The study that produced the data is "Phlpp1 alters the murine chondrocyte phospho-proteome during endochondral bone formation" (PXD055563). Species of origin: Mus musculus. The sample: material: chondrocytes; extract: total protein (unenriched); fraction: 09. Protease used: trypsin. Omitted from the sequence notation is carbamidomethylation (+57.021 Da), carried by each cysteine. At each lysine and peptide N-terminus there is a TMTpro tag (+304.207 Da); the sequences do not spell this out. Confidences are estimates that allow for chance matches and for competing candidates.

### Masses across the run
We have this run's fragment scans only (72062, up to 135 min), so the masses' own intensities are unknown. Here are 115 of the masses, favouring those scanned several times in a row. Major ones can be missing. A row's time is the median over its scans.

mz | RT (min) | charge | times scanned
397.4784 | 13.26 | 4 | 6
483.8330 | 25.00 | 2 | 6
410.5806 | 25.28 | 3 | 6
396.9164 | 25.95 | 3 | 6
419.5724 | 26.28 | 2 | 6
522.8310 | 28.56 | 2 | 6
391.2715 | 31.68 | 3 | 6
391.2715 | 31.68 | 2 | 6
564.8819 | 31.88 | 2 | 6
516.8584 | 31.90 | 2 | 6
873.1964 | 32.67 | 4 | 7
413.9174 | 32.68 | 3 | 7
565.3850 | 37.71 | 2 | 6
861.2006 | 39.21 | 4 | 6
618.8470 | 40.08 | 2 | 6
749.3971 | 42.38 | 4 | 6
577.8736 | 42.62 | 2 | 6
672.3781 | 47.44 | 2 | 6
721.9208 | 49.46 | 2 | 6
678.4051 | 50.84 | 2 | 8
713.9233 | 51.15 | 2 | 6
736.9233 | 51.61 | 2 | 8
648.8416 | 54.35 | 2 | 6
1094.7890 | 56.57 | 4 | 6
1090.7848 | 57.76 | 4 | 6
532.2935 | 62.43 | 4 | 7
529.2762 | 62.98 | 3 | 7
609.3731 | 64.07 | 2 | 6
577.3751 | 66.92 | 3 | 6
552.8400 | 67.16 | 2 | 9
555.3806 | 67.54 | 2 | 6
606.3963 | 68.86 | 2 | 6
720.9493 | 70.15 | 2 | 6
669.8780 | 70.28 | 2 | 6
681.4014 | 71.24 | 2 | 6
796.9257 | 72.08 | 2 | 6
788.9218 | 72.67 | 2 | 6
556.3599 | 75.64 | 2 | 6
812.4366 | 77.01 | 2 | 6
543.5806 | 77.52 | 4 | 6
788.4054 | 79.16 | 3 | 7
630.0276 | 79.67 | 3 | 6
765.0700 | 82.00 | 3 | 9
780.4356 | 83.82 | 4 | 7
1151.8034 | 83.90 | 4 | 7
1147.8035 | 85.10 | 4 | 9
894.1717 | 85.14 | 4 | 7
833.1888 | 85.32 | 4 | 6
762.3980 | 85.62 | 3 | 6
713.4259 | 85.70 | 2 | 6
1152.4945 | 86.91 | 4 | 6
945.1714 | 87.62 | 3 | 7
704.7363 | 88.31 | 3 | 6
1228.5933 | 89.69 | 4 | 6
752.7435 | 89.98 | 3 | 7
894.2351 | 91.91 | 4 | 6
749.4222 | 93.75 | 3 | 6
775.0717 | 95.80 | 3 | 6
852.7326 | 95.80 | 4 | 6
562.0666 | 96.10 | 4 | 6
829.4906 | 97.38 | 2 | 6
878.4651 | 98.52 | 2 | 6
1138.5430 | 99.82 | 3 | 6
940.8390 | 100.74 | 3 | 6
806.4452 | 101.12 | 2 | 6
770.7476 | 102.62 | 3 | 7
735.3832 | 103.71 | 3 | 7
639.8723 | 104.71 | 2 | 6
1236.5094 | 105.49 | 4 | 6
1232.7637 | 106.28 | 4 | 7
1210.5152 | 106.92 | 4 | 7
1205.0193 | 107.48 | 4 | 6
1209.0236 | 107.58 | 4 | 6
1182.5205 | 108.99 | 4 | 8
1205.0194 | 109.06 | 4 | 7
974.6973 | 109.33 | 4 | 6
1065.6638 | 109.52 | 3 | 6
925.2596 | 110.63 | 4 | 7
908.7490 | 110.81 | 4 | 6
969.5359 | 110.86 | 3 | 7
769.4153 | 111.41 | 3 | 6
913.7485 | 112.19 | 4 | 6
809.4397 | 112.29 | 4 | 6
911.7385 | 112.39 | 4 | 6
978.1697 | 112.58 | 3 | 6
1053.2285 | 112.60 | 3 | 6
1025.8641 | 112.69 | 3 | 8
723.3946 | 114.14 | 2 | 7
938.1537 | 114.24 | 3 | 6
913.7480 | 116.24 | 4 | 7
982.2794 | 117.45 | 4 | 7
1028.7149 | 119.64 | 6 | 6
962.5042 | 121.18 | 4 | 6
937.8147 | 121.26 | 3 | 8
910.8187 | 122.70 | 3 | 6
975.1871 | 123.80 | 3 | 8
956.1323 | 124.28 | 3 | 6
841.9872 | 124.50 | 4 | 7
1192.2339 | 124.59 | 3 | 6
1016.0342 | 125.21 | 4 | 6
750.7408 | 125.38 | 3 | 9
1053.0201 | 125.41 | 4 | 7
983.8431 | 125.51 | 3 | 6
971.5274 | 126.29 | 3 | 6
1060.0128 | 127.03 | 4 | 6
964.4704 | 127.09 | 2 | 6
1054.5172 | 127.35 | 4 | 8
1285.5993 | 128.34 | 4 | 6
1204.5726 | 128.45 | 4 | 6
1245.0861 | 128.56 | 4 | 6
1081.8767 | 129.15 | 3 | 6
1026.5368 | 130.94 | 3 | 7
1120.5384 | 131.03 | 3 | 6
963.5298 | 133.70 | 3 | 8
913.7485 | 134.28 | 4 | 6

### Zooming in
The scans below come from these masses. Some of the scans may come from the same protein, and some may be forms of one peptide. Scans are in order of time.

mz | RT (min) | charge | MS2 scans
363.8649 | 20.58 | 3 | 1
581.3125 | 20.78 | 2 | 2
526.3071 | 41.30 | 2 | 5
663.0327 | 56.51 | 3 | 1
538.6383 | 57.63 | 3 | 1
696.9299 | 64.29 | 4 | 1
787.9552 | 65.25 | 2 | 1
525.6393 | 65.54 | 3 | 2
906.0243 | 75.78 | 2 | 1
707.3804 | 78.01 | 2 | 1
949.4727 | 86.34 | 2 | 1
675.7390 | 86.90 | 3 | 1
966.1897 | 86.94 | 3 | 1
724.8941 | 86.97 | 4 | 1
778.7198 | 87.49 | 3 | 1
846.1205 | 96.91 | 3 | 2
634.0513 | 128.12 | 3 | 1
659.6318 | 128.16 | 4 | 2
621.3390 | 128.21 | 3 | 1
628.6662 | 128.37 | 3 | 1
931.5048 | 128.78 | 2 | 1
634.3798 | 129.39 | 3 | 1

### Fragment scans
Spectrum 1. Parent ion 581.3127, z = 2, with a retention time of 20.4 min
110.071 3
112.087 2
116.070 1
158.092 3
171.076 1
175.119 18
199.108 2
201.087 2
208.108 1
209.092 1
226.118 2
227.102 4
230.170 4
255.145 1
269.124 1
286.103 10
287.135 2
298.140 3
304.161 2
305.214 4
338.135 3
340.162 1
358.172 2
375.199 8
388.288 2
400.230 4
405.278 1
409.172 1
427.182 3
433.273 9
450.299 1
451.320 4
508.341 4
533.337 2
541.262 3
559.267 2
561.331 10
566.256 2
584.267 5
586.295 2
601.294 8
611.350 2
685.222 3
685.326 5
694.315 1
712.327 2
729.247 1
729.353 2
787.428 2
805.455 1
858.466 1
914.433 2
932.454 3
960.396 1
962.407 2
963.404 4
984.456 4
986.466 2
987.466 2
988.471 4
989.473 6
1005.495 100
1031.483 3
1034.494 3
Plausible peptides: {"QQPEAER": "99%"}
Peak identities:
110.071 3 ?
112.087 2 R-NH3 immonium
116.070 1 ?
158.092 3 y1-NH3+
171.076 1 ?
175.119 18 y1+
199.108 2 ?
201.087 2 ?
208.108 1 ?
209.092 1 ?
226.118 2 ?
227.102 4 ?
230.170 4 ?
255.145 1 ?
269.124 1 ?
286.103 10 ?
287.135 2 y2-NH3+
298.140 3 internal PEA
304.161 2 y2+
305.214 4 cleaved tag
338.135 3 ?
340.162 1 ?
358.172 2 y3-NH3+
375.199 8 y3+
388.288 2 ?
400.230 4 ?
405.278 1 a1+
409.172 1 ?
427.182 3 internal PEAE
433.273 9 b1+
450.299 1 ?
451.320 4 ?
508.341 4 ?
533.337 2 a2+
541.262 3 ?
559.267 2 ?
561.331 10 b2+
566.256 2 ?
584.267 5 y5-NH3+
586.295 2 ?
601.294 8 y5+
611.350 2 ?
685.222 3 ?
685.326 5 ?
694.315 1 ?
712.327 2 y6-NH3+
729.247 1 ?
729.353 2 y6+
787.428 2 b4+
805.455 1 ?
858.466 1 b5+
914.433 2 ?
932.454 3 ?
960.396 1 ?
962.407 2 ?
963.404 4 ?
984.456 4 ?
986.466 2 ?
987.466 2 ?
988.471 4 ?
989.473 6 ?
1005.495 100 ?
1031.483 3 ?
1034.494 3 ?

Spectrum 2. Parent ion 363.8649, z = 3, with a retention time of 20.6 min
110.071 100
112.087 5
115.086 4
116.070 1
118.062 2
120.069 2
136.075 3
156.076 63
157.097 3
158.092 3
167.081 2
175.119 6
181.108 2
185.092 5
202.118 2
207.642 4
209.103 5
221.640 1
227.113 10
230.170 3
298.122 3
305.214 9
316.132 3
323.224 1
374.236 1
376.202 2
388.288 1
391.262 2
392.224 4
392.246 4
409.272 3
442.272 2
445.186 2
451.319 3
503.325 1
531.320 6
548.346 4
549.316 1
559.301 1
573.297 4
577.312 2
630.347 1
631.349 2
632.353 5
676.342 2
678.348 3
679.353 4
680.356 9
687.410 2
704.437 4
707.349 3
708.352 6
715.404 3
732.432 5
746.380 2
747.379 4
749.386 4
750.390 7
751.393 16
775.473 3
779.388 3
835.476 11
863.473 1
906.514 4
Plausible peptides: {"SRPSMAH": "99%"}
Peak identities:
110.071 100 H immonium
112.087 5 R-NH3 immonium
115.086 4 ?
116.070 1 ?
118.062 2 ?
120.069 2 ?
136.075 3 ?
156.076 63 y1+
157.097 3 internal PS-CO
158.092 3 ?
167.081 2 internal PS-H2O
175.119 6 ?
181.108 2 ?
185.092 5 internal PS
202.118 2 ?
207.642 4 ?
209.103 5 y2-H2O+
221.640 1 ?
227.113 10 y2+
230.170 3 ?
298.122 3 internal PSM-H2O
305.214 9 cleaved tag
316.132 3 internal PSM
323.224 1 ?
374.236 1 ?
376.202 2 ?
388.288 1 ?
391.262 2 ?
392.224 4 ?
392.246 4 b1+
409.272 3 ?
442.272 2 ?
445.186 2 y4+
451.319 3 ?
503.325 1 ?
531.320 6 b2-NH3+
548.346 4 b2+
549.316 1 ?
559.301 1 ?
573.297 4 ?
577.312 2 ?
630.347 1 ?
631.349 2 ?
632.353 5 ?
676.342 2 ?
678.348 3 ?
679.353 4 ?
680.356 9 ?
687.410 2 ?
704.437 4 a4+
707.349 3 ?
708.352 6 ?
715.404 3 b4-NH3+
732.432 5 b4+
746.380 2 ?
747.379 4 ?
749.386 4 ?
750.390 7 ?
751.393 16 ?
775.473 3 ?
779.388 3 ?
835.476 11 a5+
863.473 1 b5+
906.514 4 ?

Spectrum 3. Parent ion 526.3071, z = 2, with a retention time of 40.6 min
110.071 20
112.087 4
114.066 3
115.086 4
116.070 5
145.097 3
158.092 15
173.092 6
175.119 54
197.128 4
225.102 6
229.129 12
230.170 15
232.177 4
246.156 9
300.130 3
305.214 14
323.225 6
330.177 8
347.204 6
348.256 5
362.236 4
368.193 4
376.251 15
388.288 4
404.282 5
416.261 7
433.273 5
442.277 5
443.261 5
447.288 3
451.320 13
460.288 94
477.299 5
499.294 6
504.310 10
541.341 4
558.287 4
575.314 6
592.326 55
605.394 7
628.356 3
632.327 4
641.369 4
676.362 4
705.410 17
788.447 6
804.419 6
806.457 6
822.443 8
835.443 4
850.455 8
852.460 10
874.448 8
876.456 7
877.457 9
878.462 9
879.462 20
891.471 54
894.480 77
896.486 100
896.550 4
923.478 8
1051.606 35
Plausible peptides: {"ATDLTAR": "99%"}
Peak identities:
110.071 20 ?
112.087 4 R-NH3 immonium
114.066 3 ?
115.086 4 ?
116.070 5 ?
145.097 3 ?
158.092 15 y1-NH3+
173.092 6 ?
175.119 54 y1+
197.128 4 ?
225.102 6 ?
229.129 12 y2-NH3+
230.170 15 ?
232.177 4 ?
246.156 9 y2+
300.130 3 ?
305.214 14 cleaved tag
323.225 6 ?
330.177 8 y3-NH3+
347.204 6 y3+
348.256 5 a1+
362.236 4 ?
368.193 4 ?
376.251 15 b1+
388.288 4 ?
404.282 5 ?
416.261 7 ?
433.273 5 ?
442.277 5 y4-H2O+
443.261 5 y4-NH3+
447.288 3 ?
451.320 13 ?
460.288 94 y4+
477.299 5 b2+
499.294 6 ?
504.310 10 ?
541.341 4 ?
558.287 4 y5-NH3+
575.314 6 y5+
592.326 55 b3+
605.394 7 ?
628.356 3 ?
632.327 4 ?
641.369 4 ?
676.362 4 y6+
705.410 17 b4+
788.447 6 b5-H2O+
804.419 6 ?
806.457 6 b5+
822.443 8 ?
835.443 4 ?
850.455 8 ?
852.460 10 ?
874.448 8 ?
876.456 7 ?
877.457 9 ?
878.462 9 ?
879.462 20 ?
891.471 54 ?
894.480 77 ?
896.486 100 ?
896.550 4 ?
923.478 8 ?
1051.606 35 p+

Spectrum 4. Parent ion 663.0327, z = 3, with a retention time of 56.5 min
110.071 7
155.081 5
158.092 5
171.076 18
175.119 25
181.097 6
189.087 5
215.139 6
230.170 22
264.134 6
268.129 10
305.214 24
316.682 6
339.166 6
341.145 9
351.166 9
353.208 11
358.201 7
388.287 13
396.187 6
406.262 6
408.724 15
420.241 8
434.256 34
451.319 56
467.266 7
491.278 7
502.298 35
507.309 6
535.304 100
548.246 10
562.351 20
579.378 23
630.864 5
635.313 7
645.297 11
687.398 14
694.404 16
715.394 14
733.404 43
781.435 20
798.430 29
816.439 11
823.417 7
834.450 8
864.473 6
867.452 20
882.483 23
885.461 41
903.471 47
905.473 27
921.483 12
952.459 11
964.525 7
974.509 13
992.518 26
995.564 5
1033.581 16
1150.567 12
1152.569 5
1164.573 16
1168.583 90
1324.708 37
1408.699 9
Plausible peptides: {"ETPTTSAITSDQK": "99%"}
Peak identities:
110.071 7 ?
155.081 5 ?
158.092 5 ?
171.076 18 internal TS-H2O
175.119 25 ?
181.097 6 ?
189.087 5 internal TS
215.139 6 internal IT
230.170 22 ?
264.134 6 ?
268.129 10 ?
305.214 24 cleaved tag
316.682 6 ?
339.166 6 ?
341.145 9 ?
351.166 9 ?
353.208 11 ?
358.201 7 ?
388.287 13 ?
396.187 6 ?
406.262 6 a1+
408.724 15 ?
420.241 8 ?
434.256 34 b1+
451.319 56 y1+
467.266 7 ?
491.278 7 ?
502.298 35 ?
507.309 6 a2+
535.304 100 b2+
548.246 10 ?
562.351 20 y2-NH3+
579.378 23 y2+
630.864 5 ?
635.313 7 ?
645.297 11 ?
687.398 14 ?
694.404 16 y3+
715.394 14 b4-H2O+
733.404 43 b4+
781.435 20 y4+
798.430 29 ?
816.439 11 b5-H2O+
823.417 7 ?
834.450 8 b5+
864.473 6 y5-H2O+
867.452 20 ?
882.483 23 y5+
885.461 41 ?
903.471 47 b6-H2O+
905.473 27 ?
921.483 12 b6+
952.459 11 ?
964.525 7 a7+
974.509 13 b7-H2O+
992.518 26 b7+
995.564 5 y6+
1033.581 16 ?
1150.567 12 ?
1152.569 5 ?
1164.573 16 ?
1168.583 90 ?
1324.708 37 ?
1408.699 9 b11+

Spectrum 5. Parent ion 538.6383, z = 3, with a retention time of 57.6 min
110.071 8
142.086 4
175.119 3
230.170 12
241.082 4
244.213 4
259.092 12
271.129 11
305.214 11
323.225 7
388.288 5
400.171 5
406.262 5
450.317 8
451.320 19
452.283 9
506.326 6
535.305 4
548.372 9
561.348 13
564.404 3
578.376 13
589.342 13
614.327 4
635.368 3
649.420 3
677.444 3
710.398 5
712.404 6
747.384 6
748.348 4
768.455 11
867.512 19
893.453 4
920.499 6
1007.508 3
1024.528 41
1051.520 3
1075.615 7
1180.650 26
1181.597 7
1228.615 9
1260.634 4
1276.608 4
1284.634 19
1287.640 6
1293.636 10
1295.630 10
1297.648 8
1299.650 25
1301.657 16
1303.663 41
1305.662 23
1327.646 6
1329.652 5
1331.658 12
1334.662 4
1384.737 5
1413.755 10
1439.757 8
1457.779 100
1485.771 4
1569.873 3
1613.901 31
Plausible peptides: not identified

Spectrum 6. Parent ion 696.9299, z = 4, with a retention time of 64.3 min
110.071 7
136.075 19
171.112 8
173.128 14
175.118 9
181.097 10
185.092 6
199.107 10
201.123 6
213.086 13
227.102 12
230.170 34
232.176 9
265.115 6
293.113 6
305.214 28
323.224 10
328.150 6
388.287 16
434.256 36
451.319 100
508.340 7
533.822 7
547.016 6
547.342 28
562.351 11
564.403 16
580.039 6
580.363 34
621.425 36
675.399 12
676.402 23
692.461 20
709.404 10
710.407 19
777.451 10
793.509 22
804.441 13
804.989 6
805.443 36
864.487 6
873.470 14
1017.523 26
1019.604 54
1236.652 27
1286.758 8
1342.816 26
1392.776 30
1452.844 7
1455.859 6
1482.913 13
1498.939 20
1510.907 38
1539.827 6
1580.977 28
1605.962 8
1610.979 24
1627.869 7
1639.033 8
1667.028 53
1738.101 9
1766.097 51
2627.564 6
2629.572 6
Plausible peptides: {"KEAEKPAVPETAGIK": "99%"}
Peak identities:
110.071 7 ?
136.075 19 ?
171.112 8 ?
173.128 14 ?
175.118 9 ?
181.097 10 ?
185.092 6 ?
199.107 10 ?
201.123 6 ?
213.086 13 ?
227.102 12 ?
230.170 34 ?
232.176 9 ?
265.115 6 ?
293.113 6 ?
305.214 28 cleaved tag
323.224 10 ?
328.150 6 internal PET
388.287 16 ?
434.256 36 ?
451.319 100 y1+
508.340 7 ?
533.822 7 b4++
547.016 6 ?
547.342 28 ?
562.351 11 ?
564.403 16 y2+
580.039 6 ?
580.363 34 ?
621.425 36 y3+
675.399 12 ?
676.402 23 ?
692.461 20 y4+
709.404 10 ?
710.407 19 ?
777.451 10 ?
793.509 22 y5+
804.441 13 ?
804.989 6 ?
805.443 36 ?
864.487 6 ?
873.470 14 ?
1017.523 26 ?
1019.604 54 y7+
1236.652 27 ?
1286.758 8 y10+
1342.816 26 ?
1392.776 30 ?
1452.844 7 ?
1455.859 6 ?
1482.913 13 ?
1498.939 20 b5+
1510.907 38 ?
1539.827 6 ?
1580.977 28 ?
1605.962 8 ?
1610.979 24 ?
1627.869 7 ?
1639.033 8 a7+
1667.028 53 b7+
1738.101 9 a8+
1766.097 51 b8+
2627.564 6 ?
2629.572 6 ?

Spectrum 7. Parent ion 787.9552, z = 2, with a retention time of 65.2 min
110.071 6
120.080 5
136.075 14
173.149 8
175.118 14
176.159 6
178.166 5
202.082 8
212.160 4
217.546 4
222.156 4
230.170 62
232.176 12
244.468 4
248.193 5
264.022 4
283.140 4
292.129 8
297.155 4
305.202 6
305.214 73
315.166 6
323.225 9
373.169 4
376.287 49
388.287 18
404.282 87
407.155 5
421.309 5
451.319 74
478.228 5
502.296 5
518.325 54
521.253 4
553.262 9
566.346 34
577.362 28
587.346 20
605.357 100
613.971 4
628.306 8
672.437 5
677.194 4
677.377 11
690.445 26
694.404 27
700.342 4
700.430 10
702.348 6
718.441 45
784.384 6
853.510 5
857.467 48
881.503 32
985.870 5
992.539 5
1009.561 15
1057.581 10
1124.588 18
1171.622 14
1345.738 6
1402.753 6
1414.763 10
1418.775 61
Plausible peptides: {"VNSIYQDK": "99%"}
Peak identities:
110.071 6 ?
120.080 5 ?
136.075 14 Y immonium
173.149 8 ?
175.118 14 ?
176.159 6 ?
178.166 5 ?
202.082 8 internal NS
212.160 4 ?
217.546 4 ?
222.156 4 ?
230.170 62 ?
232.176 12 ?
244.468 4 ?
248.193 5 ?
264.022 4 ?
283.140 4 ?
292.129 8 internal YQ
297.155 4 internal NSI-H2O
305.202 6 ?
305.214 73 cleaved tag
315.166 6 internal NSI
323.225 9 ?
373.169 4 ?
376.287 49 a1+
388.287 18 ?
404.282 87 b1+
407.155 5 internal YQD
421.309 5 ?
451.319 74 y1+
478.228 5 internal NSIY
502.296 5 ?
518.325 54 b2+
521.253 4 ?
553.262 9 ?
566.346 34 y2+
577.362 28 a3+
587.346 20 b3-H2O+
605.357 100 b3+
613.971 4 ?
628.306 8 ?
672.437 5 ?
677.194 4 ?
677.377 11 y3-NH3+
690.445 26 a4+
694.404 27 y3+
700.342 4 ?
700.430 10 b4-H2O+
702.348 6 ?
718.441 45 b4+
784.384 6 ?
853.510 5 a5+
857.467 48 y4+
881.503 32 b5+
985.870 5 ?
992.539 5 b6-NH3+
1009.561 15 b6+
1057.581 10 y6+
1124.588 18 b7+
1171.622 14 y7+
1345.738 6 ?
1402.753 6 ?
1414.763 10 ?
1418.775 61 ?

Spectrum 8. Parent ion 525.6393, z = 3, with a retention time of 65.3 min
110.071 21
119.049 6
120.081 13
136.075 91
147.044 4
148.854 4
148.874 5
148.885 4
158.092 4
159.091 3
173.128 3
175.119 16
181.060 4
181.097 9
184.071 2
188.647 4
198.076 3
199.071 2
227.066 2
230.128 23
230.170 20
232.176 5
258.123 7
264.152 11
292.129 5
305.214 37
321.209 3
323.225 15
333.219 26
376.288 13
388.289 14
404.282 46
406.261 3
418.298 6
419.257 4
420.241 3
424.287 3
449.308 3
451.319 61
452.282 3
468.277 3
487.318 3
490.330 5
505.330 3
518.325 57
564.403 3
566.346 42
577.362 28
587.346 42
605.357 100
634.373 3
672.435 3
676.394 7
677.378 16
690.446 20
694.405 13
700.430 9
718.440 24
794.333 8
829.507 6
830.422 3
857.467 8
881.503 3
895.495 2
The same neutral mass as scan 7, at another charge and at about the same time. The peaks in common include scan 7's b2+, b3+, b4+, b5+, y1+, y2+, y3+ and y4+.
Plausible peptides: {"VNSIYQDK": "99%"}
Peak identities:
110.071 21 ?
119.049 6 ?
120.081 13 ?
136.075 91 Y immonium
147.044 4 ?
148.854 4 ?
148.874 5 ?
148.885 4 ?
158.092 4 ?
159.091 3 ?
173.128 3 ?
175.119 16 ?
181.060 4 ?
181.097 9 ?
184.071 2 ?
188.647 4 ?
198.076 3 ?
199.071 2 ?
227.066 2 ?
230.128 23 ?
230.170 20 ?
232.176 5 ?
258.123 7 ?
264.152 11 ?
292.129 5 internal YQ
305.214 37 cleaved tag
321.209 3 ?
323.225 15 ?
333.219 26 ?
376.288 13 a1+
388.289 14 ?
404.282 46 b1+
406.261 3 ?
418.298 6 ?
419.257 4 ?
420.241 3 ?
424.287 3 ?
449.308 3 ?
451.319 61 y1+
452.282 3 ?
468.277 3 ?
487.318 3 ?
490.330 5 a2+
505.330 3 ?
518.325 57 b2+
564.403 3 ?
566.346 42 y2+
577.362 28 a3+
587.346 42 b3-H2O+
605.357 100 b3+
634.373 3 ?
672.435 3 ?
676.394 7 y3-H2O+
677.378 16 y3-NH3+
690.446 20 a4+
694.405 13 y3+
700.430 9 b4-H2O+
718.440 24 b4+
794.333 8 ?
829.507 6 ?
830.422 3 ?
857.467 8 y4+
881.503 3 b5+
895.495 2 ?

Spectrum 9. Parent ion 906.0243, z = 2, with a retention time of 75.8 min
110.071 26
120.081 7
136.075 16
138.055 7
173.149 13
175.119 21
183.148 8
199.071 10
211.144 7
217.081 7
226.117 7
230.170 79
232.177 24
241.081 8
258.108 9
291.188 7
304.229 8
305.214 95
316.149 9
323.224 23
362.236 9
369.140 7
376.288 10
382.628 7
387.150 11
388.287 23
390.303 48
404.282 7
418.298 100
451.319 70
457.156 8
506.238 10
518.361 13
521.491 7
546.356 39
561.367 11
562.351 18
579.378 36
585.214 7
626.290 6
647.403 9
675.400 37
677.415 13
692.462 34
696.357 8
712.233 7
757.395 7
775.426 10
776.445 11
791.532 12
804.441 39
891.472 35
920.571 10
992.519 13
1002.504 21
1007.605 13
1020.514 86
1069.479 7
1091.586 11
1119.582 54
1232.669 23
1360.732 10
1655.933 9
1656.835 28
Plausible peptides: {"LQEESEVLQK": "99%"}
Peak identities:
110.071 26 ?
120.081 7 ?
136.075 16 ?
138.055 7 ?
173.149 13 ?
175.119 21 ?
183.148 8 ?
199.071 10 internal ES-H2O
211.144 7 ?
217.081 7 internal ES
226.117 7 ?
230.170 79 ?
232.177 24 ?
241.081 8 ?
258.108 9 internal QE
291.188 7 ?
304.229 8 ?
305.214 95 cleaved tag
316.149 9 internal SEV
323.224 23 ?
362.236 9 ?
369.140 7 internal QEE-H2O
376.288 10 ?
382.628 7 ?
387.150 11 internal QEE
388.287 23 ?
390.303 48 a1+
404.282 7 ?
418.298 100 b1+
451.319 70 y1+
457.156 8 ?
506.238 10 ?
518.361 13 a2+
521.491 7 ?
546.356 39 b2+
561.367 11 y2-H2O+
562.351 18 y2-NH3+
579.378 36 y2+
585.214 7 ?
626.290 6 ?
647.403 9 a3+
675.400 37 b3+
677.415 13 ?
692.462 34 y3+
696.357 8 ?
712.233 7 ?
757.395 7 ?
775.426 10 ?
776.445 11 a4+
791.532 12 y4+
804.441 39 b4+
891.472 35 b5+
920.571 10 y5+
992.519 13 a6+
1002.504 21 b6-H2O+
1007.605 13 y6+
1020.514 86 b6+
1069.479 7 ?
1091.586 11 a7+
1119.582 54 b7+
1232.669 23 b8+
1360.732 10 b9+
1655.933 9 ?
1656.835 28 ?

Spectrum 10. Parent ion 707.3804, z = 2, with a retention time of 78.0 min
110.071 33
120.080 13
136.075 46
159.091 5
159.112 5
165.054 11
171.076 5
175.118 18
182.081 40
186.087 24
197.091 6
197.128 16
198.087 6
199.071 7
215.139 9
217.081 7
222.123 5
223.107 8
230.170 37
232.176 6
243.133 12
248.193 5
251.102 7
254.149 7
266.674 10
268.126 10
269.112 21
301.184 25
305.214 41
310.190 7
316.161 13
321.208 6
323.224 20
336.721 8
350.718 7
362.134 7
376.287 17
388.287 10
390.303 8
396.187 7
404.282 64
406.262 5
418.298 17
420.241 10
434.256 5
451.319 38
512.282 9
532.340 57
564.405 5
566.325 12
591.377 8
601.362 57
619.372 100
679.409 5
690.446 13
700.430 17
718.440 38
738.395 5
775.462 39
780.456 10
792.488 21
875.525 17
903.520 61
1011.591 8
Plausible peptides: {"VQSVGQIESY": "99%"}
Peak identities:
110.071 33 ?
120.080 13 ?
136.075 46 Y immonium
159.091 5 ?
159.112 5 ?
165.054 11 ?
171.076 5 ?
175.118 18 ?
182.081 40 y1+
186.087 24 internal GQ
197.091 6 ?
197.128 16 ?
198.087 6 ?
199.071 7 internal ES-H2O
215.139 9 internal IE-CO
217.081 7 internal ES
222.123 5 ?
223.107 8 ?
230.170 37 ?
232.176 6 ?
243.133 12 internal IE
248.193 5 ?
251.102 7 y2-H2O+
254.149 7 ?
266.674 10 ?
268.126 10 ?
269.112 21 y2+
301.184 25 ?
305.214 41 cleaved tag
310.190 7 ?
316.161 13 ?
321.208 6 ?
323.224 20 ?
336.721 8 ?
350.718 7 ?
362.134 7 ?
376.287 17 a1+
388.287 10 ?
390.303 8 ?
396.187 7 ?
404.282 64 b1+
406.262 5 ?
418.298 17 ?
420.241 10 ?
434.256 5 ?
451.319 38 ?
512.282 9 ?
532.340 57 b2+
564.405 5 ?
566.325 12 ?
591.377 8 a3+
601.362 57 b3-H2O+
619.372 100 b3+
679.409 5 ?
690.446 13 a4+
700.430 17 b4-H2O+
718.440 38 b4+
738.395 5 ?
775.462 39 b5+
780.456 10 ?
792.488 21 ?
875.525 17 a6+
903.520 61 b6+
1011.591 8 ?

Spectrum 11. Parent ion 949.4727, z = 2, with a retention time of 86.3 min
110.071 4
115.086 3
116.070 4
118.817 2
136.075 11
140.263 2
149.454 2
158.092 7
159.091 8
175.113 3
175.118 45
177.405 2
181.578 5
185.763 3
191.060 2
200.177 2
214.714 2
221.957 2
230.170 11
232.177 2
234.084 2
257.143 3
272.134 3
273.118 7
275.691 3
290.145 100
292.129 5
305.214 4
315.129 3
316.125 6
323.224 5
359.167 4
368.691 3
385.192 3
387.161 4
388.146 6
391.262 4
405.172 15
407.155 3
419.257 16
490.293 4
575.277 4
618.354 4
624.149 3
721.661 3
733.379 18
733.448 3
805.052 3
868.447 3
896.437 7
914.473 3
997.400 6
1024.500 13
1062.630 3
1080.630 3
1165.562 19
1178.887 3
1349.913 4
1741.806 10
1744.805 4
Plausible peptides: {"NAQDYQWIGLN(+0.98)DR": "99%"}
Peak identities:
110.071 4 ?
115.086 3 ?
116.070 4 ?
118.817 2 ?
136.075 11 Y immonium
140.263 2 ?
149.454 2 ?
158.092 7 y1-NH3+
159.091 8 W immonium
175.113 3 ?
175.118 45 y1+
177.405 2 ?
181.578 5 ?
185.763 3 ?
191.060 2 ?
200.177 2 ?
214.714 2 ?
221.957 2 ?
230.170 11 ?
232.177 2 ?
234.084 2 ?
257.143 3 ?
272.134 3 y2-H2O+
273.118 7 y2-NH3+
275.691 3 ?
290.145 100 y2+
292.129 5 internal YQ
305.214 4 cleaved tag
315.129 3 internal AQD
316.125 6 ?
323.224 5 ?
359.167 4 ?
368.691 3 ?
385.192 3 ?
387.161 4 y3-H2O+
388.146 6 y3-NH3+
391.262 4 a1+
405.172 15 y3+
407.155 3 internal QDY
419.257 16 b1+
490.293 4 b2+
575.277 4 y5+
618.354 4 b3+
624.149 3 ?
721.661 3 ?
733.379 18 b4+
733.448 3 ?
805.052 3 ?
868.447 3 a5+
896.437 7 b5+
914.473 3 ?
997.400 6 ?
1024.500 13 b6+
1062.630 3 ?
1080.630 3 ?
1165.562 19 y9+
1178.887 3 ?
1349.913 4 ?
1741.806 10 ?
1744.805 4 ?

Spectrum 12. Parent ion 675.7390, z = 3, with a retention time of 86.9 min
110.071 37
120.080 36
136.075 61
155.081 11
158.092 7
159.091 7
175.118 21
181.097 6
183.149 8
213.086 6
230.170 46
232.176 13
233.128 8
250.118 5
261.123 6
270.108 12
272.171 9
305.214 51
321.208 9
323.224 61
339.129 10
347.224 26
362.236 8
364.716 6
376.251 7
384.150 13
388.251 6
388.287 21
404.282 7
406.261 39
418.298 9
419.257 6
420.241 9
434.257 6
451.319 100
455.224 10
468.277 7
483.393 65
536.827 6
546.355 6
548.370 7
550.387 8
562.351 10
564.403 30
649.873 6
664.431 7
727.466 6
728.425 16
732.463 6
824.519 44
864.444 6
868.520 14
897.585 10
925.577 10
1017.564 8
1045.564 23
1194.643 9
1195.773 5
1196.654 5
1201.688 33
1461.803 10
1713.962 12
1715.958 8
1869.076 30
Plausible peptides: {"KGMFEPYLK": "98%"}
Peak identities:
110.071 37 ?
120.080 36 F immonium
136.075 61 Y immonium
155.081 11 ?
158.092 7 ?
159.091 7 ?
175.118 21 ?
181.097 6 ?
183.149 8 ?
213.086 6 ?
230.170 46 ?
232.176 13 ?
233.128 8 ?
250.118 5 ?
261.123 6 ?
270.108 12 ?
272.171 9 ?
305.214 51 cleaved tag
321.208 9 ?
323.224 61 ?
339.129 10 ?
347.224 26 ?
362.236 8 ?
364.716 6 ?
376.251 7 ?
384.150 13 ?
388.251 6 ?
388.287 21 ?
404.282 7 ?
406.261 39 ?
418.298 9 ?
419.257 6 ?
420.241 9 ?
434.257 6 ?
451.319 100 y1+
455.224 10 ?
468.277 7 y5-H2O++
483.393 65 ?
536.827 6 b4++
546.355 6 ?
548.370 7 ?
550.387 8 ?
562.351 10 ?
564.403 30 y2+
649.873 6 b6++
664.431 7 ?
727.466 6 y3+
728.425 16 ?
732.463 6 ?
824.519 44 y4+
864.444 6 ?
868.520 14 ?
897.585 10 a3+
925.577 10 b3+
1017.564 8 ?
1045.564 23 ?
1194.643 9 ?
1195.773 5 ?
1196.654 5 ?
1201.688 33 b5+
1461.803 10 b7+
1713.962 12 ?
1715.958 8 ?
1869.076 30 ?

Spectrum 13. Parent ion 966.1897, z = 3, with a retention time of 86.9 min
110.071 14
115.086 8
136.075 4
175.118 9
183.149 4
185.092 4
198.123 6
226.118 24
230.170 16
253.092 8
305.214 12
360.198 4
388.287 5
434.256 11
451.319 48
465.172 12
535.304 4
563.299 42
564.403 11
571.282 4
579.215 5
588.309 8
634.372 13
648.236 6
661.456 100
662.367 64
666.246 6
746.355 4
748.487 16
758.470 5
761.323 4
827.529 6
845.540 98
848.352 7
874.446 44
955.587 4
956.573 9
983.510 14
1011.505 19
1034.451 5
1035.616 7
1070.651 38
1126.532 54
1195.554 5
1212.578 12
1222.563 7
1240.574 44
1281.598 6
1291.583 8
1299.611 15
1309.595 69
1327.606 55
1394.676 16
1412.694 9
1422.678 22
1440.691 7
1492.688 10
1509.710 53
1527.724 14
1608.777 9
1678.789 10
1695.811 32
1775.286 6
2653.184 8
Plausible peptides: {"EEVPDHDNSLSVSIPQPSPLK": "99%"}
Peak identities:
110.071 14 H immonium
115.086 8 ?
136.075 4 ?
175.118 9 ?
183.149 4 ?
185.092 4 internal PS
198.123 6 internal PQ-CO
226.118 24 internal PQ
230.170 16 ?
253.092 8 internal DH
305.214 12 cleaved tag
360.198 4 ?
388.287 5 ?
434.256 11 b1+
451.319 48 y1+
465.172 12 internal PDHD
535.304 4 a2+
563.299 42 b2+
564.403 11 y2+
571.282 4 ?
579.215 5 internal PDHDN
588.309 8 ?
634.372 13 a3+
648.236 6 ?
661.456 100 y3+
662.367 64 b3+
666.246 6 internal PDHDNS
746.355 4 ?
748.487 16 y4+
758.470 5 ?
761.323 4 ?
827.529 6 y5-H2O+
845.540 98 y5+
848.352 7 ?
874.446 44 b5+
955.587 4 y6-H2O+
956.573 9 y6-NH3+
983.510 14 a6+
1011.505 19 b6+
1034.451 5 ?
1035.616 7 ?
1070.651 38 y7+
1126.532 54 b7+
1195.554 5 ?
1212.578 12 a8+
1222.563 7 b8-H2O+
1240.574 44 b8+
1281.598 6 ?
1291.583 8 ?
1299.611 15 a9+
1309.595 69 b9-H2O+
1327.606 55 b9+
1394.676 16 ?
1412.694 9 a10+
1422.678 22 b10-H2O+
1440.691 7 b10+
1492.688 10 ?
1509.710 53 b11-H2O+
1527.724 14 b11+
1608.777 9 b12-H2O+
1678.789 10 ?
1695.811 32 b13-H2O+
1775.286 6 ?
2653.184 8 ?

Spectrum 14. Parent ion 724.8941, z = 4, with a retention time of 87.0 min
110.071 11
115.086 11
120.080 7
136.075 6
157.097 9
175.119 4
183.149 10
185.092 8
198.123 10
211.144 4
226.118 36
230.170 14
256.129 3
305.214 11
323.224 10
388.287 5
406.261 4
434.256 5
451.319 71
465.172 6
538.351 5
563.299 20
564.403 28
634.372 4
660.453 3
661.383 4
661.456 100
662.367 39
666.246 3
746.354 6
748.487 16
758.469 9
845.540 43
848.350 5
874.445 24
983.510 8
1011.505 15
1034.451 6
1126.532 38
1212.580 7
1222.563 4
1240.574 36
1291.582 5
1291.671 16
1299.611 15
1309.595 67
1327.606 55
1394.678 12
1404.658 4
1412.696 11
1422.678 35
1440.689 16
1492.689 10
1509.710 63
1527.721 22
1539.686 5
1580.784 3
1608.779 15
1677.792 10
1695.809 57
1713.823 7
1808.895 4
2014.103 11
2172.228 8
Same neutral mass as scan 13, at another charge and at about the same time. The peaks in common include that scan's b9+, b10+, b11+, y1+, y2+, y3+, y4+ and y5+.
Plausible peptides: {"EEVPDHDNSLSVSIPQPSPLK": "99%"}
Peak identities:
110.071 11 H immonium
115.086 11 ?
120.080 7 ?
136.075 6 ?
157.097 9 internal PS-CO
175.119 4 ?
183.149 10 internal IP-CO
185.092 8 internal PS
198.123 10 internal PQ-CO
211.144 4 internal IP
226.118 36 internal PQ
230.170 14 ?
256.129 3 ?
305.214 11 cleaved tag
323.224 10 ?
388.287 5 ?
406.261 4 a1+
434.256 5 b1+
451.319 71 y1+
465.172 6 internal PDHD
538.351 5 ?
563.299 20 b2+
564.403 28 y2+
634.372 4 a3+
660.453 3 ?
661.383 4 ?
661.456 100 y3+
662.367 39 b3+
666.246 3 internal PDHDNS
746.354 6 ?
748.487 16 y4+
758.469 9 ?
845.540 43 y5+
848.350 5 ?
874.445 24 b5+
983.510 8 a6+
1011.505 15 b6+
1034.451 6 ?
1126.532 38 b7+
1212.580 7 a8+
1222.563 4 b8-H2O+
1240.574 36 b8+
1291.582 5 ?
1291.671 16 ?
1299.611 15 a9+
1309.595 67 b9-H2O+
1327.606 55 b9+
1394.678 12 ?
1404.658 4 ?
1412.696 11 a10+
1422.678 35 b10-H2O+
1440.689 16 b10+
1492.689 10 ?
1509.710 63 b11-H2O+
1527.721 22 b11+
1539.686 5 ?
1580.784 3 ?
1608.779 15 b12-H2O+
1677.792 10 ?
1695.809 57 b13-H2O+
1713.823 7 b13+
1808.895 4 b14-H2O+
2014.103 11 ?
2172.228 8 ?

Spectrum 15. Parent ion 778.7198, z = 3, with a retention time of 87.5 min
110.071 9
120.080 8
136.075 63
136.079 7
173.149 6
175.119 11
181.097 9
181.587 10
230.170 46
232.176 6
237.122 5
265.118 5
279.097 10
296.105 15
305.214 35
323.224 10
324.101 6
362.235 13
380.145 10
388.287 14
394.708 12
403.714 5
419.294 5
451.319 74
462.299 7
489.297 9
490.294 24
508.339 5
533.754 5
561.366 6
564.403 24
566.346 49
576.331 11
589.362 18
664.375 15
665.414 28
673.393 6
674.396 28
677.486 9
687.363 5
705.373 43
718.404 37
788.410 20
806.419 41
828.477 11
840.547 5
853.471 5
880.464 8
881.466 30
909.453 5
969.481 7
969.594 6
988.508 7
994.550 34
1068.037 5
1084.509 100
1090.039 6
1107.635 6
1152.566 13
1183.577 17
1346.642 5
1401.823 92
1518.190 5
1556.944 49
Plausible peptides: {"PSSETYDVYCYVDK": "99%"}
Peak identities:
110.071 9 ?
120.080 8 ?
136.075 63 Y immonium
136.079 7 ?
173.149 6 ?
175.119 11 ?
181.097 9 ?
181.587 10 ?
230.170 46 ?
232.176 6 ?
237.122 5 internal TY-CO
265.118 5 internal TY
279.097 10 internal YD
296.105 15 internal YC-CO
305.214 35 cleaved tag
323.224 10 ?
324.101 6 internal YC
362.235 13 ?
380.145 10 internal TYD
388.287 14 ?
394.708 12 ?
403.714 5 ?
419.294 5 ?
451.319 74 y1+
462.299 7 ?
489.297 9 b2+
490.294 24 ?
508.339 5 ?
533.754 5 ?
561.366 6 ?
564.403 24 ?
566.346 49 y2+
576.331 11 b3+
589.362 18 ?
664.375 15 ?
665.414 28 y3+
673.393 6 ?
674.396 28 ?
677.486 9 ?
687.363 5 b4-H2O+
705.373 43 b4+
718.404 37 ?
788.410 20 b5-H2O+
806.419 41 b5+
828.477 11 y4+
840.547 5 ?
853.471 5 ?
880.464 8 ?
881.466 30 ?
909.453 5 ?
969.481 7 b6+
969.594 6 ?
988.508 7 y5+
994.550 34 ?
1068.037 5 ?
1084.509 100 b7+
1090.039 6 ?
1107.635 6 ?
1152.566 13 ?
1183.577 17 b8+
1346.642 5 b9+
1401.823 92 ?
1518.190 5 ?
1556.944 49 ?

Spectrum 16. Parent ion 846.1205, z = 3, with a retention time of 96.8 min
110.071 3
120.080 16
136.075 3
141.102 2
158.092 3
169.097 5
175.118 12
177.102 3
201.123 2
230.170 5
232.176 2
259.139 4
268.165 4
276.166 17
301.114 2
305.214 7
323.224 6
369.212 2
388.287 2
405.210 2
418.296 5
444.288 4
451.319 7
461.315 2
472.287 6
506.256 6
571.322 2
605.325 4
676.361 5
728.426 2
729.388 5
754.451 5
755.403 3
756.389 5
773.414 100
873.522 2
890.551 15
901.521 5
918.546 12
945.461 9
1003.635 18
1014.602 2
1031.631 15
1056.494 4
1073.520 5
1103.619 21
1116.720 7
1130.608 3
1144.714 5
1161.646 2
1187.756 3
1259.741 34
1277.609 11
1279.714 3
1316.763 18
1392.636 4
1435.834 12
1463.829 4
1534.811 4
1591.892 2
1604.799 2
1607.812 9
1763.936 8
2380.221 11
Plausible peptides: {"RPVGGFLLDGFQGDPAVTETR": "99%"}
Peak identities:
110.071 3 ?
120.080 16 F immonium
136.075 3 ?
141.102 2 internal PA-CO
158.092 3 y1-NH3+
169.097 5 internal PA
175.118 12 y1+
177.102 3 ?
201.123 2 internal VT
230.170 5 ?
232.176 2 ?
259.139 4 y2-NH3+
268.165 4 internal PAV
276.166 17 y2+
301.114 2 internal QGD
305.214 7 cleaved tag
323.224 6 ?
369.212 2 internal PAVT
388.287 2 ?
405.210 2 y3+
418.296 5 ?
444.288 4 ?
451.319 7 ?
461.315 2 b1+
472.287 6 ?
506.256 6 y4+
571.322 2 internal PVGGFL
605.325 4 y5+
676.361 5 y6+
728.426 2 ?
729.388 5 ?
754.451 5 b5-NH3+
755.403 3 y7-H2O+
756.389 5 y7-NH3+
773.414 100 y7+
873.522 2 ?
890.551 15 a6+
901.521 5 b6-NH3+
918.546 12 b6+
945.461 9 y9+
1003.635 18 a7+
1014.602 2 b7-NH3+
1031.631 15 b7+
1056.494 4 y10-NH3+
1073.520 5 y10+
1103.619 21 ?
1116.720 7 a8+
1130.608 3 ?
1144.714 5 b8+
1161.646 2 ?
1187.756 3 ?
1259.741 34 b9+
1277.609 11 y12+
1279.714 3 ?
1316.763 18 b10+
1392.636 4 y13+
1435.834 12 a11+
1463.829 4 b11+
1534.811 4 ?
1591.892 2 b12+
1604.799 2 ?
1607.812 9 ?
1763.936 8 b14+
2380.221 11 ?

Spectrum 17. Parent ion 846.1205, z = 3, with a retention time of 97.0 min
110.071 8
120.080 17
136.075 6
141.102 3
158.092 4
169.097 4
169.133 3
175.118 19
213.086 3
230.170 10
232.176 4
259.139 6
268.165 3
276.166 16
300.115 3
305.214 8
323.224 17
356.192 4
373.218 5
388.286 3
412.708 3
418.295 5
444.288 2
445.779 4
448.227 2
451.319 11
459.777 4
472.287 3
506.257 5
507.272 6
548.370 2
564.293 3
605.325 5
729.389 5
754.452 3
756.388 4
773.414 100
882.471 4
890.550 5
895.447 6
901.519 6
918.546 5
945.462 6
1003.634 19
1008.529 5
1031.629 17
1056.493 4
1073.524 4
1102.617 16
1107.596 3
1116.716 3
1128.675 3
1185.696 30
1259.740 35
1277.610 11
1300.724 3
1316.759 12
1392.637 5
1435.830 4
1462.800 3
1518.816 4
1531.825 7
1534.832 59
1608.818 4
The same precursor as scan 16 and at about the same time. Recurring here: scan 16's y2+, y4+, y5+, y7+, y9+, y10+, y12+ and y13+.
Plausible peptides: {"RPVGGFLLDGFQGDPAVTETR": "99%"}
Peak identities:
110.071 8 ?
120.080 17 F immonium
136.075 6 ?
141.102 3 internal PA-CO
158.092 4 y1-NH3+
169.097 4 internal PA
169.133 3 ?
175.118 19 y1+
213.086 3 internal DP
230.170 10 ?
232.176 4 ?
259.139 6 y2-NH3+
268.165 3 internal PAV
276.166 16 y2+
300.115 3 ?
305.214 8 cleaved tag
323.224 17 ?
356.192 4 ?
373.218 5 ?
388.286 3 ?
412.708 3 ?
418.295 5 ?
444.288 2 ?
445.779 4 ?
448.227 2 ?
451.319 11 ?
459.777 4 b6++
472.287 3 ?
506.257 5 y4+
507.272 6 ?
548.370 2 ?
564.293 3 ?
605.325 5 y5+
729.389 5 ?
754.452 3 b5-NH3+
756.388 4 y7-NH3+
773.414 100 y7+
882.471 4 b14++
890.550 5 a6+
895.447 6 ?
901.519 6 b6-NH3+
918.546 5 b6+
945.462 6 y9+
1003.634 19 a7+
1008.529 5 ?
1031.629 17 b7+
1056.493 4 y10-NH3+
1073.524 4 y10+
1102.617 16 ?
1107.596 3 ?
1116.716 3 ?
1128.675 3 ?
1185.696 30 ?
1259.740 35 b9+
1277.610 11 y12+
1300.724 3 ?
1316.759 12 b10+
1392.637 5 y13+
1435.830 4 ?
1462.800 3 ?
1518.816 4 ?
1531.825 7 ?
1534.832 59 ?
1608.818 4 ?

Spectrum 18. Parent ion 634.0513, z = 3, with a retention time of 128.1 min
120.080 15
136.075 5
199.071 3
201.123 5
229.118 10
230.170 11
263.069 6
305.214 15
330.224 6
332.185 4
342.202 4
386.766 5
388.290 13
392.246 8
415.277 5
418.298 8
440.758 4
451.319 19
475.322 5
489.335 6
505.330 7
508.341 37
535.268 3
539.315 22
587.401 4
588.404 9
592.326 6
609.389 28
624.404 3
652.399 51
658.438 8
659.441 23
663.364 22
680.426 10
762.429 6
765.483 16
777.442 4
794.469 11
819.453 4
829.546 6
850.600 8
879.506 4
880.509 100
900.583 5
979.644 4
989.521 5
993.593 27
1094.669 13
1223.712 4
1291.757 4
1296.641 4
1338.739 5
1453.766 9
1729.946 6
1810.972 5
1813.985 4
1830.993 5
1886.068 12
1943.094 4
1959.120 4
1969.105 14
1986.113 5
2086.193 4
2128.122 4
Plausible peptides: {"SFLLDLLNATGK": "99%"}
Peak identities:
120.080 15 F immonium
136.075 5 ?
199.071 3 ?
201.123 5 internal LD-CO
229.118 10 internal LD
230.170 11 ?
263.069 6 ?
305.214 15 cleaved tag
330.224 6 ?
332.185 4 ?
342.202 4 internal LLD
386.766 5 ?
388.290 13 ?
392.246 8 b1+
415.277 5 ?
418.298 8 ?
440.758 4 ?
451.319 19 y1+
475.322 5 ?
489.335 6 ?
505.330 7 ?
508.341 37 y2+
535.268 3 ?
539.315 22 b2+
587.401 4 ?
588.404 9 ?
592.326 6 ?
609.389 28 y3+
624.404 3 a3+
652.399 51 b3+
658.438 8 ?
659.441 23 ?
663.364 22 ?
680.426 10 y4+
762.429 6 ?
765.483 16 b4+
777.442 4 y5-NH3+
794.469 11 y5+
819.453 4 ?
829.546 6 ?
850.600 8 ?
879.506 4 ?
880.509 100 b5+
900.583 5 ?
979.644 4 ?
989.521 5 ?
993.593 27 b6+
1094.669 13 ?
1223.712 4 ?
1291.757 4 b9+
1296.641 4 ?
1338.739 5 ?
1453.766 9 ?
1729.946 6 ?
1810.972 5 ?
1813.985 4 ?
1830.993 5 ?
1886.068 12 ?
1943.094 4 ?
1959.120 4 ?
1969.105 14 ?
1986.113 5 ?
2086.193 4 ?
2128.122 4 ?

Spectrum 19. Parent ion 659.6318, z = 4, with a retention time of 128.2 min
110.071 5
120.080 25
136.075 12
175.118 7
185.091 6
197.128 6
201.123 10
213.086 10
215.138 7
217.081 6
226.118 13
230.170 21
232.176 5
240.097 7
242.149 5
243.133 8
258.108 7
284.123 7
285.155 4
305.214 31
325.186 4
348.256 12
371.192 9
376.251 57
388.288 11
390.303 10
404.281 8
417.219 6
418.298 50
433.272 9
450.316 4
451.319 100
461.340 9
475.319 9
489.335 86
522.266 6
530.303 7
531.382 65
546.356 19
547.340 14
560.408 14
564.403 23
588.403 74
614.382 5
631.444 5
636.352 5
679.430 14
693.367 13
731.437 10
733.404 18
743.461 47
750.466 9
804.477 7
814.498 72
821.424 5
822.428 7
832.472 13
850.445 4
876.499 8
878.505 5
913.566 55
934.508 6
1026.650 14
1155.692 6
Plausible peptides: {"LLPDAVLEQLTTASEADIK": "99%"}
Peak identities:
110.071 5 ?
120.080 25 ?
136.075 12 ?
175.118 7 ?
185.091 6 internal PD-CO
197.128 6 internal LT-H2O
201.123 10 ?
213.086 10 internal PD
215.138 7 internal LT
217.081 6 internal SE
226.118 13 ?
230.170 21 ?
232.176 5 ?
240.097 7 internal EQ-H2O
242.149 5 internal QL
243.133 8 internal LE
258.108 7 internal EQ
284.123 7 internal PDA
285.155 4 ?
305.214 31 cleaved tag
325.186 4 ?
348.256 12 ?
371.192 9 internal LEQ
376.251 57 ?
388.288 11 ?
390.303 10 a1+
404.281 8 ?
417.219 6 ?
418.298 50 b1+
433.272 9 ?
450.316 4 ?
451.319 100 y1+
461.340 9 ?
475.319 9 ?
489.335 86 ?
522.266 6 ?
530.303 7 ?
531.382 65 b2+
546.356 19 ?
547.340 14 ?
560.408 14 ?
564.403 23 y2+
588.403 74 ?
614.382 5 ?
631.444 5 ?
636.352 5 ?
679.430 14 y3+
693.367 13 ?
731.437 10 ?
733.404 18 ?
743.461 47 b4+
750.466 9 y4+
804.477 7 ?
814.498 72 b5+
821.424 5 ?
822.428 7 ?
832.472 13 ?
850.445 4 ?
876.499 8 ?
878.505 5 ?
913.566 55 b6+
934.508 6 ?
1026.650 14 b7+
1155.692 6 b8+

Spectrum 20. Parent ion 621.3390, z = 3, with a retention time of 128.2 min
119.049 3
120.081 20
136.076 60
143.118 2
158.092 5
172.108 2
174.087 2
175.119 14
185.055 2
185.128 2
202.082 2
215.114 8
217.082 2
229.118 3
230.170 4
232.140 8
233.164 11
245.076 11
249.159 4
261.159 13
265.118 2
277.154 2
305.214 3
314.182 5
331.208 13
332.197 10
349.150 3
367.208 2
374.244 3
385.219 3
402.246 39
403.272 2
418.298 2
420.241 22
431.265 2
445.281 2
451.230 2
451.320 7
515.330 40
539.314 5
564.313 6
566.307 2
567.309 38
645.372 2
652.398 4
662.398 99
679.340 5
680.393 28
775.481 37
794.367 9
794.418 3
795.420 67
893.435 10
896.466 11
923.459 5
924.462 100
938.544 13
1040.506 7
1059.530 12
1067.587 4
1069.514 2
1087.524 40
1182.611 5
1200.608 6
Plausible peptides: {"DFLDEYIFLAVGR": "99%"}
Peak identities:
119.049 3 ?
120.081 20 F immonium
136.076 60 Y immonium
143.118 2 ?
158.092 5 y1-NH3+
172.108 2 ?
174.087 2 ?
175.119 14 y1+
185.055 2 ?
185.128 2 internal LA
202.082 2 ?
215.114 8 y2-NH3+
217.082 2 internal DE-CO
229.118 3 internal LD
230.170 4 ?
232.140 8 y2+
233.164 11 internal FL-CO
245.076 11 internal DE
249.159 4 internal YI-CO
261.159 13 internal FL
265.118 2 ?
277.154 2 internal YI
305.214 3 cleaved tag
314.182 5 y3-NH3+
331.208 13 y3+
332.197 10 internal FLA
349.150 3 ?
367.208 2 ?
374.244 3 internal IFL
385.219 3 y4-NH3+
402.246 39 y4+
403.272 2 ?
418.298 2 ?
420.241 22 b1+
431.265 2 internal FLAV
445.281 2 internal IFLA
451.230 2 ?
451.320 7 ?
515.330 40 y5+
539.314 5 a2+
564.313 6 ?
566.307 2 ?
567.309 38 b2+
645.372 2 y6-NH3+
652.398 4 a3+
662.398 99 y6+
679.340 5 ?
680.393 28 b3+
775.481 37 y7+
794.367 9 ?
794.418 3 ?
795.420 67 b4+
893.435 10 ?
896.466 11 a5+
923.459 5 ?
924.462 100 b5+
938.544 13 y8+
1040.506 7 ?
1059.530 12 a6+
1067.587 4 y9+
1069.514 2 b6-H2O+
1087.524 40 b6+
1182.611 5 y10+
1200.608 6 b7+

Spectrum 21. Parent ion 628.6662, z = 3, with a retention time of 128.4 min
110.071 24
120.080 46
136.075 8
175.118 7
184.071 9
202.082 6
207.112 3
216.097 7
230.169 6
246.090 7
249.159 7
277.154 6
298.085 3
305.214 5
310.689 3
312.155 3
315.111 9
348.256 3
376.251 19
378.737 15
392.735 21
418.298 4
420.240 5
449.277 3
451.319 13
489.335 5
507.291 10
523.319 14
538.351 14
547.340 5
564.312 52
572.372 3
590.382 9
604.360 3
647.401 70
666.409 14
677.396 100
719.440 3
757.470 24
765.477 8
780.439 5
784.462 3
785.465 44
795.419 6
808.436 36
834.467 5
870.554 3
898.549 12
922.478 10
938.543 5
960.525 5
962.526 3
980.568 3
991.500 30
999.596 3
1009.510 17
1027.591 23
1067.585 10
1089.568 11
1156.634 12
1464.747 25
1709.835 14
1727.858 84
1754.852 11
Plausible peptides: no peptide assigned

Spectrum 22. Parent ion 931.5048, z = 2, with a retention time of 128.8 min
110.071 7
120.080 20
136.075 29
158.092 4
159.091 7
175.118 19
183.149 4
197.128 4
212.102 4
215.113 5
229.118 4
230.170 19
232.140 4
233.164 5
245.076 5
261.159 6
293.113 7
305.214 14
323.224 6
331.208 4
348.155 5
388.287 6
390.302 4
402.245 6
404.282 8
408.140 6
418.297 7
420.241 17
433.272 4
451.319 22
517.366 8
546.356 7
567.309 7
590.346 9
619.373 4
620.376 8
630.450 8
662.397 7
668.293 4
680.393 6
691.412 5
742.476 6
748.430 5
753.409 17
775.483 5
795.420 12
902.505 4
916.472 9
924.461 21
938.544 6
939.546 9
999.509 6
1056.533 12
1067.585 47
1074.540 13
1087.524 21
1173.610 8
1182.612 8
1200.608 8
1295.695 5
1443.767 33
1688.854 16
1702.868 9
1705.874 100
Same neutral mass as scan 20, in a different charge state. Recurring here: that scan's y2+, y3+, y4+, y6+, y7+, y8+, y9+ and y10+.
Plausible peptides: {"DFLDEYIFLAVGR": "99%"}
Peak identities:
110.071 7 ?
120.080 20 F immonium
136.075 29 Y immonium
158.092 4 y1-NH3+
159.091 7 ?
175.118 19 y1+
183.149 4 ?
197.128 4 ?
212.102 4 ?
215.113 5 y2-NH3+
229.118 4 ?
230.170 19 ?
232.140 4 y2+
233.164 5 ?
245.076 5 ?
261.159 6 ?
293.113 7 ?
305.214 14 cleaved tag
323.224 6 ?
331.208 4 y3+
348.155 5 ?
388.287 6 ?
390.302 4 ?
402.245 6 y4+
404.282 8 ?
408.140 6 internal DEY
418.297 7 ?
420.241 17 b1+
433.272 4 ?
451.319 22 ?
517.366 8 ?
546.356 7 ?
567.309 7 b2+
590.346 9 ?
619.373 4 ?
620.376 8 ?
630.450 8 ?
662.397 7 y6+
668.293 4 ?
680.393 6 b3+
691.412 5 ?
742.476 6 ?
748.430 5 ?
753.409 17 ?
775.483 5 y7+
795.420 12 b4+
902.505 4 ?
916.472 9 ?
924.461 21 b5+
938.544 6 y8+
939.546 9 ?
999.509 6 ?
1056.533 12 ?
1067.585 47 y9+
1074.540 13 ?
1087.524 21 b6+
1173.610 8 ?
1182.612 8 y10+
1200.608 8 b7+
1295.695 5 y11+
1443.767 33 ?
1688.854 16 ?
1702.868 9 ?
1705.874 100 ?

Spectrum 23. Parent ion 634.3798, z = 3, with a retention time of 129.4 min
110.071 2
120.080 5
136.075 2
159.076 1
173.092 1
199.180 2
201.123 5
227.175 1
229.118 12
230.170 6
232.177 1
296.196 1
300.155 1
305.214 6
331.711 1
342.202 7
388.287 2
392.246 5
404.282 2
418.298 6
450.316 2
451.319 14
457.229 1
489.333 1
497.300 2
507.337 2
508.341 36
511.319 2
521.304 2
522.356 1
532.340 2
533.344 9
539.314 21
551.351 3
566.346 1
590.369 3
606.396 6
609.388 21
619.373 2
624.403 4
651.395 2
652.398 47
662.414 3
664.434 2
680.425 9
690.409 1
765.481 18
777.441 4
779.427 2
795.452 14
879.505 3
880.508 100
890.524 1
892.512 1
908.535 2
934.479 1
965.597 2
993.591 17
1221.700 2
Compared with scan 18, this peptide measures about 0.99 Da heavier. The peaks in common include that scan's b3+, b4+, b5+, b6+, y1+, y2+, y3+ and y4+. Shifted by that mass: that scan's y5+ to 795.452.
Plausible peptides: {"SFLLDLLN(+0.98)ATGK": "99%"}
Peak identities:
110.071 2 ?
120.080 5 F immonium
136.075 2 ?
159.076 1 internal TG
173.092 1 internal AT
199.180 2 internal LL-CO
201.123 5 internal LD-CO
227.175 1 internal LL
229.118 12 internal LD
230.170 6 ?
232.177 1 ?
296.196 1 y3-H2O++
300.155 1 internal LN(+0.98)A
305.214 6 cleaved tag
331.711 1 y4-H2O++
342.202 7 internal LLD
388.287 2 ?
392.246 5 b1+
404.282 2 ?
418.298 6 ?
450.316 2 ?
451.319 14 y1+
457.229 1 internal DLLN(+0.98)
489.333 1 ?
497.300 2 ?
507.337 2 ?
508.341 36 y2+
511.319 2 y7++
521.304 2 b2-H2O+
522.356 1 ?
532.340 2 ?
533.344 9 ?
539.314 21 b2+
551.351 3 ?
566.346 1 ?
590.369 3 ?
606.396 6 ?
609.388 21 y3+
619.373 2 ?
624.403 4 a3+
651.395 2 ?
652.398 47 b3+
662.414 3 y4-H2O+
664.434 2 ?
680.425 9 y4+
690.409 1 ?
765.481 18 b4+
777.441 4 y5-H2O+
779.427 2 ?
795.452 14 y5+
879.505 3 ?
880.508 100 b5+
890.524 1 y6-H2O+
892.512 1 ?
908.535 2 y6+
934.479 1 ?
965.597 2 a6+
993.591 17 b6+
1221.700 2 b8+

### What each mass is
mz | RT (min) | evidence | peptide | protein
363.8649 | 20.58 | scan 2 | SRPSMAH | Acan
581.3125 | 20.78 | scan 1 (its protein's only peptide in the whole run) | QQPEAER | Plekhg3 (rests on one peptide)
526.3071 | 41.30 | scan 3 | ATDLTAR | Pdxdc1
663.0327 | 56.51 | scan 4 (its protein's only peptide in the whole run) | ETPTTSAITSDQK | Fam234b (rests on one peptide)
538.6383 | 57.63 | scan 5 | not assigned | -
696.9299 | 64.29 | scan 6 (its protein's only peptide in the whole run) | KEAEKPAVPETAGIK | Dmap1 (rests on one peptide)
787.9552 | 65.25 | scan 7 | VNSIYQDK | Acan
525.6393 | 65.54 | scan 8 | VNSIYQDK | Acan
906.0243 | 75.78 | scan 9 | LQEESEVLQK | Qtrt2
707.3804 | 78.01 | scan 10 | VQSVGQIESY | Nol7
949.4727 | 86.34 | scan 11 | NAQDYQWIGLN(+0.98)DR | Acan
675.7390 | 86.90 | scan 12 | KGMFEPYLK | Ap3b1
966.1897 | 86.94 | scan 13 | EEVPDHDNSLSVSIPQPSPLK | Acan
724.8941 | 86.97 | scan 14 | EEVPDHDNSLSVSIPQPSPLK | Acan
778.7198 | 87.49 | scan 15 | PSSETYDVYCYVDK | Acan
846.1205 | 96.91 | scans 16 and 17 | RPVGGFLLDGFQGDPAVTETR | Qtrt2
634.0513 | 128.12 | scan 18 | SFLLDLLNATGK | Ddx3x (or a close relative)
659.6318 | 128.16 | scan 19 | LLPDAVLEQLTTASEADIK | Nol7
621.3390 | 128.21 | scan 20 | DFLDEYIFLAVGR | Ddx3x (or a close relative)
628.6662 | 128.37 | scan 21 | not assigned | -
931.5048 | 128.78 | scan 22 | DFLDEYIFLAVGR | Ddx3x (or a close relative)
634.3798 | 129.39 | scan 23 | SFLLDLLN(+0.98)ATGK | Ddx3x (or a close relative)

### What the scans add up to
- Scans 2, 7, 8, 11, 13, 14 and 15: 5 peptides of Aggrecan core protein (Acan, Q61282). These scans cover residues 20-40, 96-103, 571-584, 1972-1984 and 2126-2132 of its 2132 residues.
- Scans 9, 16 and 17: 2 peptides of Queuine tRNA-ribosyltransferase accessory subunit 2 (Qtrt2, B8ZXI1). These scans cover residues 177-186 and 212-232 of its 415 residues.
- Scans 10 and 19: 2 peptides of U3 small nucleolar RNA-associated protein NOL7 (Nol7, Q9D7Z3). These scans cover residues 109-127 and 158-167 of its 254 residues.
- Scans 18, 20, 22 and 23: 2 peptides of ATP-dependent RNA helicase DDX3X (Ddx3x, Q62167). These scans cover residues 395-407 and 429-440 of its 662 residues. Each could also come from a close relative.